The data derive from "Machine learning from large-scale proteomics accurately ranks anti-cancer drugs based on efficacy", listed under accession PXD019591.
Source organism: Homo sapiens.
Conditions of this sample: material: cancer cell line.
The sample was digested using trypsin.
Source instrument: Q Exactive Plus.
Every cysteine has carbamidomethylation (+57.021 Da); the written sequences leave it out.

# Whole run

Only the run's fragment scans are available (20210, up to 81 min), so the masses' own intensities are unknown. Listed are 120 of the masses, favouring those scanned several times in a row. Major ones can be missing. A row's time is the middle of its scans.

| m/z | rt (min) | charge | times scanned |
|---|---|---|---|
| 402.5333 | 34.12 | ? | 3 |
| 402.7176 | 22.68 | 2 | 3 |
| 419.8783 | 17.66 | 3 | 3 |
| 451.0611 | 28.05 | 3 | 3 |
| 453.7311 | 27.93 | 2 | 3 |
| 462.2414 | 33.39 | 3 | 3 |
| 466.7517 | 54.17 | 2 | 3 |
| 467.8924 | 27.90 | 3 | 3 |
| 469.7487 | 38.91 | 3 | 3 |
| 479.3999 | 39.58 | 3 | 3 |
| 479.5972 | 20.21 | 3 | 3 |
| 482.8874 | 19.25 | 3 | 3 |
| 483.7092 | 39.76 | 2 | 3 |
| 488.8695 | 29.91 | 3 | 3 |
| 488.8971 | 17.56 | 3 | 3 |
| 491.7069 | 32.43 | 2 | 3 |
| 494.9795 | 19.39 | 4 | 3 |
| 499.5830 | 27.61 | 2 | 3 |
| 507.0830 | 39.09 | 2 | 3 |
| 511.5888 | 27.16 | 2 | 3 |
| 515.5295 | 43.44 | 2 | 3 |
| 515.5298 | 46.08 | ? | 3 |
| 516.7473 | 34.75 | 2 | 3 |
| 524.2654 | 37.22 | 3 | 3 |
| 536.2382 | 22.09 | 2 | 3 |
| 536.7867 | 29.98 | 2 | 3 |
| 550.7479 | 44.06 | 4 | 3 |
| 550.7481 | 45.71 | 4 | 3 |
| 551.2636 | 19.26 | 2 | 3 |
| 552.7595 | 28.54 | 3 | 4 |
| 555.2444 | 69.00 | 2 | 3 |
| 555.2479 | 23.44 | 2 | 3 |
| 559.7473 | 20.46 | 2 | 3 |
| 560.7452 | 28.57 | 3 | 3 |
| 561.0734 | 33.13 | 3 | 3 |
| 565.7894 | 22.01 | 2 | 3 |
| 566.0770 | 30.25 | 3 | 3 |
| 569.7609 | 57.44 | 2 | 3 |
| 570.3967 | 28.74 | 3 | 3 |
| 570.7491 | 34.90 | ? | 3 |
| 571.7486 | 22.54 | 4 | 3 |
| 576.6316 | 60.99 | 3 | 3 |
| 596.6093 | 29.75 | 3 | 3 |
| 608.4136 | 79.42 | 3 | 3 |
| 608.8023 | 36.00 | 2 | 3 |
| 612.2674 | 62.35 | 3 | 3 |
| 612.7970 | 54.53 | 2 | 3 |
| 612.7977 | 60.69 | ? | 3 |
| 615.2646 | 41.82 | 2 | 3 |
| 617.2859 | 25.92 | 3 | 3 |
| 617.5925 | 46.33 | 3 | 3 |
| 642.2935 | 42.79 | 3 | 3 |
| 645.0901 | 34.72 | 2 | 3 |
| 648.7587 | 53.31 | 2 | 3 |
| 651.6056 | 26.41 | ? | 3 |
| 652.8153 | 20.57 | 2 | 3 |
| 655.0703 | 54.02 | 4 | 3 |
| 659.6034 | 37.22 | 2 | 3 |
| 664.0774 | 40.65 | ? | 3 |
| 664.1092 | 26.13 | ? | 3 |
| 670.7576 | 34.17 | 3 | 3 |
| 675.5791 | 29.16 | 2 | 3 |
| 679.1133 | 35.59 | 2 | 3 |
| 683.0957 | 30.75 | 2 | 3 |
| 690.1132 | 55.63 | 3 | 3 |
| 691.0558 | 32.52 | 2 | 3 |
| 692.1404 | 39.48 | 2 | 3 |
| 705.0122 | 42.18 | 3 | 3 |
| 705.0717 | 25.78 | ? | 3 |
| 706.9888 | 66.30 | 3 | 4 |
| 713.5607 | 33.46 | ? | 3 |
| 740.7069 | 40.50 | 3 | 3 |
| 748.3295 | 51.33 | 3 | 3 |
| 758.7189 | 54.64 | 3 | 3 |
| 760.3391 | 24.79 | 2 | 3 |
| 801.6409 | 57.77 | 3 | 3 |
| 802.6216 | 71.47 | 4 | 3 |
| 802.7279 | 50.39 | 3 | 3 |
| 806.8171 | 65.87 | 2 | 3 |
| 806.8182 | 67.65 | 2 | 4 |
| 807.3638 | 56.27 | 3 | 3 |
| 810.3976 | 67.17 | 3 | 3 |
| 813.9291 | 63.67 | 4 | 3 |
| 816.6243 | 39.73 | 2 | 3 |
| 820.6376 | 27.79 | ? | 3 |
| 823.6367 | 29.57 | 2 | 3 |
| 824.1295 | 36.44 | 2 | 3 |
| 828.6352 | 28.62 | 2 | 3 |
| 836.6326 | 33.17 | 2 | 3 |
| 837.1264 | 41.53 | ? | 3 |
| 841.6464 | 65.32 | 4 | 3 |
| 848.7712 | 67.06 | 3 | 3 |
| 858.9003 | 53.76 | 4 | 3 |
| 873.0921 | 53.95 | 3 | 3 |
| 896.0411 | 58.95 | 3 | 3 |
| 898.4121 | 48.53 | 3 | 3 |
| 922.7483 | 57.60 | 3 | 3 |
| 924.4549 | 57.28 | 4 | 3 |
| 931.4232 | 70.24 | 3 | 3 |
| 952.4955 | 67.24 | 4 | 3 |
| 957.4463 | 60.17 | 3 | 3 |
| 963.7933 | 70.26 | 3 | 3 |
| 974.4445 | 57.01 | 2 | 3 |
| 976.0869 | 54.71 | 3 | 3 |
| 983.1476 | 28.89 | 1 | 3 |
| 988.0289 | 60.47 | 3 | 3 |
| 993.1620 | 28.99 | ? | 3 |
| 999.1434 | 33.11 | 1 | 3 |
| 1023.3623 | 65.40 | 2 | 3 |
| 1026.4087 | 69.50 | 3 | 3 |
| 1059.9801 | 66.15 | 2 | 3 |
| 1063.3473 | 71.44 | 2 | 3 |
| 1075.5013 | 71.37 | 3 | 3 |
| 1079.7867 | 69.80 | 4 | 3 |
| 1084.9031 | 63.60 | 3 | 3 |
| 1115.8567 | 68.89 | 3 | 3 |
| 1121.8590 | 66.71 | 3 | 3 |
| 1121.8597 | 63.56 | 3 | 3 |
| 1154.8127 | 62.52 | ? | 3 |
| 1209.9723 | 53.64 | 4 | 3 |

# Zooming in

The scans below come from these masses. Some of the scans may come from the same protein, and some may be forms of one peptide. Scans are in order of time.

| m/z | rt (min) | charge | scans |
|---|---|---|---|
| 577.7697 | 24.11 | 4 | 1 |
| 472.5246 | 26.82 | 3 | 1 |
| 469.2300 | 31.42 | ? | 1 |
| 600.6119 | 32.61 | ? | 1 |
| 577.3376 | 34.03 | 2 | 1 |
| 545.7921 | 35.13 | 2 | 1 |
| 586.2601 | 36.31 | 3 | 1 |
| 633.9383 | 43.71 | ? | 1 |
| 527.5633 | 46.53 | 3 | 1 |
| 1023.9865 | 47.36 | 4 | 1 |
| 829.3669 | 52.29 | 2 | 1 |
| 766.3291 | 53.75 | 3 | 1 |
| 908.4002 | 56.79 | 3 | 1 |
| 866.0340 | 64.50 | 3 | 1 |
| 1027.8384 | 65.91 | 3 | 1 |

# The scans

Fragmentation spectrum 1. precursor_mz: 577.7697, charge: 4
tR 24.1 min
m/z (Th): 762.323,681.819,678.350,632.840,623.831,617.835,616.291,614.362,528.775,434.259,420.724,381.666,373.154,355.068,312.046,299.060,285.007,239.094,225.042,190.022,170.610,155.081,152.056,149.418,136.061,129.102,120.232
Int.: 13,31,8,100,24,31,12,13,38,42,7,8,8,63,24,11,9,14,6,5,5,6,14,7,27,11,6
Call: GTHHSQNPSPGSSS(+79.97)PRPSVVGR
Confidence in the match: 0.55
Alternative assignments: other - 0.45
Source protein: Rotatin (RTTN, Q86VV8), if the peptide is right
Fragment assignments:
* 373.154 = b_7-NH3++
* 381.666 = b_7++
* 434.259 = y_8++
* 614.362 = y_6
* 632.840 = y_13-H3PO4++
* 681.819 = y_13++
* 762.323 = b_7

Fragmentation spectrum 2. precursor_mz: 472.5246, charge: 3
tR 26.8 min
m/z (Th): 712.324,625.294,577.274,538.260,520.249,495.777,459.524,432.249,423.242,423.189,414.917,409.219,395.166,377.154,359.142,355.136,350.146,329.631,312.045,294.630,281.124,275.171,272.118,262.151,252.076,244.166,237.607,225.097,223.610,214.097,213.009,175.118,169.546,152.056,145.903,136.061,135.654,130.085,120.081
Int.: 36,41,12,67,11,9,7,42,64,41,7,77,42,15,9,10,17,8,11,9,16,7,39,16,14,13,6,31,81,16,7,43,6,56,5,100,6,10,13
Call: HSST(+79.97)PNSSEFSR
Confidence in the match: 0.60
Alternative assignments: HSS(+79.97)TPNSSEFSR - 0.35
The peaks do not settle the modification site.
Source protein: Protein SREK1IP1 (SREK1IP1, Q8N9Q2)
Fragment assignments for the first candidate:
* 120.081 = imm. F
* 175.118 = y_1
* 225.097 = b_2
* 262.151 = y_2
* 395.166 = b_4-H3PO4
* 409.219 = y_3
* 520.249 = y_4-H2O
* 538.260 = y_4
* 625.294 = y_5
* 712.324 = y_6

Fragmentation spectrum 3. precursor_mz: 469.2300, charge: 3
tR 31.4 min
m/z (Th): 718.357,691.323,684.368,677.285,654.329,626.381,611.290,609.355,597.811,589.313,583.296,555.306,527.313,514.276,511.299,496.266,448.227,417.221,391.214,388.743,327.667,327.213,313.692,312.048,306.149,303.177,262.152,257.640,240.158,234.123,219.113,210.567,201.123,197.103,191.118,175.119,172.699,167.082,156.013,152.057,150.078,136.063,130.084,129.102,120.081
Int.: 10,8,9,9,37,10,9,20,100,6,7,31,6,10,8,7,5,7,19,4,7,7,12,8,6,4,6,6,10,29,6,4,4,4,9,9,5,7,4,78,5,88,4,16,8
Call: IGRPMVAS(+79.97)PNQR
Confidence in the match: 0.99
Source protein: Isoform 6 of Ankyrin repeat and KH domain-containing protein 1 (ANKHD1, Q8IWZ3-6)
Fragment assignments:
* 175.119 = y_1
* 257.640 = y_4++
* 303.177 = y_2
* 327.213 = b_3
* 327.667 = y_6-H3PO4++
* 417.221 = y_3
* 496.266 = y_4-H2O
* 514.276 = y_4
* 527.313 = a_5
* 555.306 = b_5
* 583.296 = y_5-H3PO4
* 597.811 = y_11-H3PO4++
* 654.329 = y_6-H3PO4

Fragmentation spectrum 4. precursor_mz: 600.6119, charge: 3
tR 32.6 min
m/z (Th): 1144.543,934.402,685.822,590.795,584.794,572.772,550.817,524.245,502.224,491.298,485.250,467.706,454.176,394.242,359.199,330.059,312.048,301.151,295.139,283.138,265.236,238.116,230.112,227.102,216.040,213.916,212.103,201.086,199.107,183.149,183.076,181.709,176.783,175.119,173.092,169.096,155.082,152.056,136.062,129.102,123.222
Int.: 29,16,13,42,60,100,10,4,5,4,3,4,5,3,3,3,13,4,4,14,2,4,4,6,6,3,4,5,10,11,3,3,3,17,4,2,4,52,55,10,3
Call: EATQPEPIY(+79.97)AESTKR
Confidence in the match: 0.99
Source protein: Inactive tyrosine-protein kinase PRAG1 (PRAG1, Q86YV5)
Fragment assignments:
* 173.092 = a_2
* 175.119 = y_1
* 183.076 = b_2-H2O
* 201.086 = b_2
* 216.040 = imm. Y(ph)
* 283.138 = int. ATQ-H2O
* 301.151 = int. ATQ
* 454.176 = int. PIY(+79.97)
* 467.706 = y_7++
* 491.298 = y_4
* 524.245 = y_8++
* 572.772 = y_9++
* 685.822 = y_11++
* 934.402 = y_7
* 1144.543 = y_9

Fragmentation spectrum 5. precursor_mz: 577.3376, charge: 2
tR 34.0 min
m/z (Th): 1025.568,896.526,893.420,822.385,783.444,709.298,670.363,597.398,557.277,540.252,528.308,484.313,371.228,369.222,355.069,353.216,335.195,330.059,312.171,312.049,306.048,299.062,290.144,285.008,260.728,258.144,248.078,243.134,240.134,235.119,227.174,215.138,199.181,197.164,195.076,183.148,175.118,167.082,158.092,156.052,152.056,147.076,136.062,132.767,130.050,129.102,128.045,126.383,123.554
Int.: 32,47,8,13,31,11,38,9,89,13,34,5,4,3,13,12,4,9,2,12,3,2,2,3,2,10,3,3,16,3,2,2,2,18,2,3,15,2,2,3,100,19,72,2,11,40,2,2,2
Call: KELLLPGNNR
Confidence in the match: 0.99
Source protein: Intercellular adhesion molecule 1 (ICAM1, P05362)
Fragment assignments:
* 158.092 = y_1-NH3
* 175.118 = y_1
* 199.181 = int. LL-CO
* 215.138 = int. EL-CO
* 227.174 = int. LL
* 240.134 = b_2-H2O
* 243.134 = int. EL
* 258.144 = b_2
* 353.216 = b_3-H2O
* 371.228 = b_3
* 484.313 = b_4
* 540.252 = y_5-NH3
* 557.277 = y_5
* 597.398 = b_5
* 670.363 = y_6
* 783.444 = y_7
* 896.526 = y_8
* 1025.568 = y_9

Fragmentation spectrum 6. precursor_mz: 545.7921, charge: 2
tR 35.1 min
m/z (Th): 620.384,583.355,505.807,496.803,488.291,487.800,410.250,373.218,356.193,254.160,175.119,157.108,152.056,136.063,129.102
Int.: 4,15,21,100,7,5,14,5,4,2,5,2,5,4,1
Call: RALS(+79.97)PLPTR
Confidence in the match: 0.99
Source protein: Pleckstrin homology-like domain family B member 1 (PHLDB1, Q86UU1)
Fragment assignments:
* 157.108 = y_1-H2O
* 175.119 = y_1
* 254.160 = b_5-H3PO4++
* 356.193 = y_3-NH3
* 373.218 = y_3
* 410.250 = b_4-H3PO4
* 496.803 = precursor-H3PO4++
* 583.355 = y_5
* 620.384 = b_6-H3PO4

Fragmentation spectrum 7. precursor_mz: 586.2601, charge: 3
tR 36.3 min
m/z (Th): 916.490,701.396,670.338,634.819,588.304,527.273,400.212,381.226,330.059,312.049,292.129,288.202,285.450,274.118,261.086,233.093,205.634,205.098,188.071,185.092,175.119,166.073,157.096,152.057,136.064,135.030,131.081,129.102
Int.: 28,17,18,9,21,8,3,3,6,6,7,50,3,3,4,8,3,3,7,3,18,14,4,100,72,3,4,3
Call: SS(+79.97)YASQHSQLGQDLR
Confidence in the match: 0.40
Alternative assignments: S(+79.97)SYASQHSQLGQDLR - 0.40; SSY(+79.97)ASQHSQLGQDLR - 0.15
The peaks do not settle the modification site.
Source protein: Plakophilin-4 (PKP4, Q99569)
Fragment assignments for the first candidate:
* 175.119 = y_1
* 288.202 = y_2
* 527.273 = y_9++
* 588.304 = y_5
* 634.819 = y_11++
* 670.338 = y_12++
* 701.396 = y_6
* 916.490 = y_8

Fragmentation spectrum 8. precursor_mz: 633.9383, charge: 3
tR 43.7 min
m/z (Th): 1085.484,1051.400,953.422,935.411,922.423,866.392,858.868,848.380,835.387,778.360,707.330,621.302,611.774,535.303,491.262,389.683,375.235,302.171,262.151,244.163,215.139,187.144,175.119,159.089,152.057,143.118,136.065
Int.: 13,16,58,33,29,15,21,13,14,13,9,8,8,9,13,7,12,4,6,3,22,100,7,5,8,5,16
Call: LS(+79.97)WPNHYSGASESQTR
Confidence in the match: 0.99
Source protein: GRB2-associated and regulator of MAPK protein 1 (GAREM1, Q9H706)
Fragment assignments:
* 159.089 = imm. W
* 175.119 = y_1
* 389.683 = y_7++
* 491.262 = y_4
* 611.774 = y_11++
* 707.330 = y_6
* 778.360 = y_7
* 835.387 = y_8
* 922.423 = y_9
* 1085.484 = y_10

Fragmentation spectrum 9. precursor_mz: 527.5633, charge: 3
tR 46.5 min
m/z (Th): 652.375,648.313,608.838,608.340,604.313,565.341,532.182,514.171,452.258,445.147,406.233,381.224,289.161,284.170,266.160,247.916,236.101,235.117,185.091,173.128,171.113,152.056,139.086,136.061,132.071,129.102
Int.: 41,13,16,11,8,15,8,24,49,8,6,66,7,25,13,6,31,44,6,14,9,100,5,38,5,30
Call: SPS(+79.97)PT(+79.97)LGESLAPHK
Confidence in the match: 0.50
Alternative assignments: S(+79.97)PS(+79.97)PTLGESLAPHK - 0.40; S(+79.97)PSPT(+79.97)LGESLAPHK - 0.10
The peaks do not settle the modification site.
Source protein: Pleckstrin homology-like domain family B member 1 (PHLDB1, Q86UU1)
Fragment assignments for the first candidate:
* 129.102 = y_1-H2O
* 185.091 = b_2
* 266.160 = y_2-H2O
* 284.170 = y_2
* 381.224 = y_3
* 452.258 = y_4
* 532.182 = b_5-H3PO4
* 565.341 = y_5
* 652.375 = y_6

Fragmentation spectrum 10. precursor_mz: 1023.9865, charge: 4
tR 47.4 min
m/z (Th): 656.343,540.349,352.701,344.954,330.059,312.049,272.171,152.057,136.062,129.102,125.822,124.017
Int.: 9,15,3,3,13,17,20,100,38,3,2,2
Call: KLNLAPAATTSNEPSGNNPPTHLSLDPTNAENTASQS(+79.97)PR
Confidence in the match: 0.45
Alternative assignments: KLNLAPAATTSNEPSGNNPPTHLSLDPTNAENTAS(+79.97)QSPR - 0.05; other - 0.50
The peaks do not settle the modification site.
Source protein: Death domain-associated protein 6 (DAXX, Q9UER7), if the peptide is right
Fragment assignments for the first candidate:
* 272.171 = y_2
* 540.349 = b_5
* 656.343 = b_13++

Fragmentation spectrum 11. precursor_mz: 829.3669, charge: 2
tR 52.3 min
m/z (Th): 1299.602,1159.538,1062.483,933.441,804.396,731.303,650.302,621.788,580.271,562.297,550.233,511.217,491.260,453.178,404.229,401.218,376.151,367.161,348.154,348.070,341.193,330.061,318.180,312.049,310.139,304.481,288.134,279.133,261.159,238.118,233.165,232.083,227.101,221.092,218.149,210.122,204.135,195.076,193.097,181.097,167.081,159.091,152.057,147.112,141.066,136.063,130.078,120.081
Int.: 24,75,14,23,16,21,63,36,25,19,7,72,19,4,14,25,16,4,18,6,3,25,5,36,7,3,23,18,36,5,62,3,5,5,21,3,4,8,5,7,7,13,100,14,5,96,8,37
Call: IFGT(+79.97)PEENQASWAK
Confidence in the match: 0.99
Source protein: Jupiter microtubule associated homolog 1 (JPT1, Q9UK76)
Fragment assignments:
* 120.081 = imm. F
* 147.112 = y_1
* 159.091 = imm. W
* 218.149 = y_2
* 227.101 = int. PE
* 233.165 = a_2
* 261.159 = b_2
* 318.180 = b_3
* 401.218 = b_4-H3PO4
* 404.229 = y_3
* 491.260 = y_4
* 562.297 = y_5
* 580.271 = y_10++
* 621.788 = y_11-H3PO4++
* 650.302 = y_12-H3PO4++
* 804.396 = y_7
* 933.441 = y_8
* 1062.483 = y_9
* 1159.538 = y_10
* 1299.602 = y_12-H3PO4

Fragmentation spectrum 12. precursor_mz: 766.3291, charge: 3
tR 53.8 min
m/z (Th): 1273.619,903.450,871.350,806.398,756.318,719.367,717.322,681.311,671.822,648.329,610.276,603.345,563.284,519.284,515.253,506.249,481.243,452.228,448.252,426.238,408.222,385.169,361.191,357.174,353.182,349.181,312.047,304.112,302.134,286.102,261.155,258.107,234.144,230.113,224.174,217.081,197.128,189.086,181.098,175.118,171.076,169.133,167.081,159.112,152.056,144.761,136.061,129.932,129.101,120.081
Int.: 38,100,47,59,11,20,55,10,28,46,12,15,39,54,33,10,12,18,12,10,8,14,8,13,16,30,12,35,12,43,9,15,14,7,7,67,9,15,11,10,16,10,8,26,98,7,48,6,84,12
Call: TDSVDLKS(+79.97)PFGS(+79.97)PSAEAVSSR
Confidence in the match: 0.98
Source protein: GRB2-associated and regulator of MAPK protein 1 (GAREM1, Q9H706)
Fragment assignments:
* 120.081 = imm. F
* 175.118 = y_1
* 189.086 = a_2
* 217.081 = b_2
* 286.102 = b_3-H2O
* 302.134 = int. DSV
* 304.112 = b_3
* 349.181 = y_3
* 385.169 = b_4-H2O
* 448.252 = y_4
* 452.228 = y_9++
* 515.253 = y_11-H3PO4++
* 519.284 = y_5
* 648.329 = y_6
* 719.367 = y_7
* 806.398 = y_8
* 903.450 = y_9
* 1273.619 = y_13-H3PO4

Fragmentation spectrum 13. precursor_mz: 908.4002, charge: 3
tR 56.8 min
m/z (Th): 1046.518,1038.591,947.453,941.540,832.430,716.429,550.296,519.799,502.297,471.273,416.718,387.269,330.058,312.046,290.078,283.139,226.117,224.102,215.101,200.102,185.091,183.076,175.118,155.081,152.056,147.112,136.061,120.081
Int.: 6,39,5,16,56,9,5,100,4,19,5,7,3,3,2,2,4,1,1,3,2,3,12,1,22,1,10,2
Call: VDENENCSSLGS(+79.97)PSEPPQTLDLVR
Confidence in the match: 0.65
Alternative assignments: VDENENCSSLGSPS(+79.97)EPPQTLDLVR - 0.10; VDENENCSS(+79.97)LGSPSEPPQTLDLVR - 0.10; VDENENCS(+79.97)SLGSPSEPPQTLDLVR - 0.05
The peaks do not settle the modification site.
Source protein: Regulation of nuclear pre-mRNA domain-containing protein 1A (RPRD1A, Q96P16)
Fragment assignments for the first candidate:
* 175.118 = y_1
* 185.091 = int. PS
* 215.101 = b_2
* 226.117 = int. PQ
* 387.269 = y_3
* 471.273 = y_8++
* 502.297 = y_4
* 519.799 = y_9++
* 716.429 = y_6
* 941.540 = y_8
* 1038.591 = y_9

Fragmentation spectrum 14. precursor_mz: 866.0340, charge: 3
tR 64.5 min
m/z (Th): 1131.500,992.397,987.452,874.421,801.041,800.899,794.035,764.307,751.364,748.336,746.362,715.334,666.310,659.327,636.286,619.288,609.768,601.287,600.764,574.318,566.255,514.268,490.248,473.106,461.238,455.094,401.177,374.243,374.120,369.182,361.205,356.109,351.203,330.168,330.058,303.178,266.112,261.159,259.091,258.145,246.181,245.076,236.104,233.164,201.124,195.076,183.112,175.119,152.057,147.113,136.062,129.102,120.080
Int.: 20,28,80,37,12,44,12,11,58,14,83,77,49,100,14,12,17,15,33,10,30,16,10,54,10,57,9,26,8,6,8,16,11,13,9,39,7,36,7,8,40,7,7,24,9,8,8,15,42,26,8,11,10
Call: LS(+79.97)PAYSLGSLTGAS(+79.97)PCQSPCVQR
Confidence in the match: 0.80
Alternative assignments: LSPAYSLGS(+79.97)LTGAS(+79.97)PCQSPCVQR - 0.10; LSPAYS(+79.97)LGSLTGAS(+79.97)PCQSPCVQR - 0.05
The peaks do not settle the modification site.
Source protein: Pleckstrin homology-like domain family B member 1 (PHLDB1, Q86UU1)
Fragment assignments for the first candidate:
* 175.119 = y_1
* 183.112 = b_2-H3PO4
* 258.145 = int. SLG
* 303.178 = y_2
* 330.168 = y_5++
* 351.203 = b_4-H3PO4
* 514.268 = b_5-H3PO4
* 566.255 = y_9++
* 600.764 = y_10-H3PO4++
* 636.286 = y_11-H3PO4++
* 659.327 = y_5
* 746.362 = y_6
* 764.307 = y_13++
* 874.421 = y_7
* 1131.500 = y_9

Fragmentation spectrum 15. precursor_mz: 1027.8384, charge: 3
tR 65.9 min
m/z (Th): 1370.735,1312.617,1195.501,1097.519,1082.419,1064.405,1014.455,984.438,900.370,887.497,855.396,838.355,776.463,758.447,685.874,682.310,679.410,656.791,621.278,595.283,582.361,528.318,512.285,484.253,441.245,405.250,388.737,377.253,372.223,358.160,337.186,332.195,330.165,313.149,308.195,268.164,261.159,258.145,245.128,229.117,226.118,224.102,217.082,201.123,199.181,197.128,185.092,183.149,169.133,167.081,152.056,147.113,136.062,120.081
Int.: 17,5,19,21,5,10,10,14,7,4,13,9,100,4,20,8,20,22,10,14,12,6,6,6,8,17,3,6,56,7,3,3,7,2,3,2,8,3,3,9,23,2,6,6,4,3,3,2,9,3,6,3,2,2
Call: LFAPVPFPSGSTEDVS(+79.97)PSGPQQPPPLPQK
Confidence in the match: 0.60
Alternative assignments: LFAPVPFPSGS(+79.97)TEDVSPSGPQQPPPLPQK - 0.10; LFAPVPFPS(+79.97)GSTEDVSPSGPQQPPPLPQK - 0.10; LFAPVPFPSGST(+79.97)EDVSPSGPQQPPPLPQK - 0.05
The peaks do not settle the modification site.
Source protein: Inactive tyrosine-protein kinase PRAG1 (PRAG1, Q86YV5)
Fragment assignments for the first candidate:
* 120.081 = imm. F
* 147.113 = y_1
* 167.081 = int. PS-H2O
* 169.133 = int. PV-CO
* 185.092 = int. PS
* 197.128 = int. PV
* 226.118 = int. PQ
* 245.128 = int. PF
* 258.145 = y_2-NH3
* 261.159 = b_2
* 268.164 = int. APV
* 308.195 = int. PPL
* 332.195 = b_3
* 372.223 = y_3
* 388.737 = y_7++
* 405.250 = int. PPPL
* 528.318 = b_5
* 582.361 = y_5
* 595.283 = int. PSGPQQ
* 679.410 = y_6
* 685.874 = y_13++
* 776.463 = y_7
* 887.497 = y_8-NH3
* 1370.735 = y_13

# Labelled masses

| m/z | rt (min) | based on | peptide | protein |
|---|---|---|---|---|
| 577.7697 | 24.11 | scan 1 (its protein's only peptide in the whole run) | GTHHSQNPSPGSSS(+79.97)PRPSVVGR (uncertain) | RTTN, if the peptide is right (rests on one peptide) |
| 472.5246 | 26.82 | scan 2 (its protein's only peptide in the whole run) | HSST(+79.97)PNSSEFSR (site uncertain) | SREK1IP1 (rests on one peptide) |
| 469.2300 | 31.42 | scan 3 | IGRPMVAS(+79.97)PNQR | ANKHD1 |
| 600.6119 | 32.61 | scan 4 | EATQPEPIY(+79.97)AESTKR | PRAG1 |
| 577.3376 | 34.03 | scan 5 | KELLLPGNNR | ICAM1 |
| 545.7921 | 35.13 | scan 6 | RALS(+79.97)PLPTR | PHLDB1 |
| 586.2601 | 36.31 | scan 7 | SS(+79.97)YASQHSQLGQDLR (site uncertain) | PKP4 |
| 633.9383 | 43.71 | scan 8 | LS(+79.97)WPNHYSGASESQTR | GAREM1 |
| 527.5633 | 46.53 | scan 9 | SPS(+79.97)PT(+79.97)LGESLAPHK (site uncertain) | PHLDB1 |
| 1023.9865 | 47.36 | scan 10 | KLNLAPAATTSNEPSGNNPPTHLSLDPTNAENTASQS(+79.97)PR (only a guess) | DAXX, if the peptide is right |
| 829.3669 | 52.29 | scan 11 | IFGT(+79.97)PEENQASWAK | JPT1 |
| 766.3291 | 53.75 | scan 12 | TDSVDLKS(+79.97)PFGS(+79.97)PSAEAVSSR | GAREM1 |
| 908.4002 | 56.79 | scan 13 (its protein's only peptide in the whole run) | VDENENCSSLGS(+79.97)PSEPPQTLDLVR (site uncertain) | RPRD1A (rests on one peptide) |
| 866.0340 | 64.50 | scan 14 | LS(+79.97)PAYSLGSLTGAS(+79.97)PCQSPCVQR (site uncertain) | PHLDB1 |
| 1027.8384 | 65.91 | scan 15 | LFAPVPFPSGSTEDVS(+79.97)PSGPQQPPPLPQK (site uncertain) | PRAG1 |

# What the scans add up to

- Scans 4 and 15: 2 peptides of Inactive tyrosine-protein kinase PRAG1 (PRAG1, Q86YV5). These scans cover residues 405-419 and 790-818 of its 1406 residues.
- Scans 6, 9 and 14: 3 peptides of Pleckstrin homology-like domain family B member 1 (PHLDB1, Q86UU1). These scans cover residues 467-475, 518-531 and 538-560 of its 1377 residues.
- Scans 8 and 12: 2 peptides of GRB2-associated and regulator of MAPK protein 1 (GAREM1, Q9H706). These scans cover residues 603-639 of its 876 residues.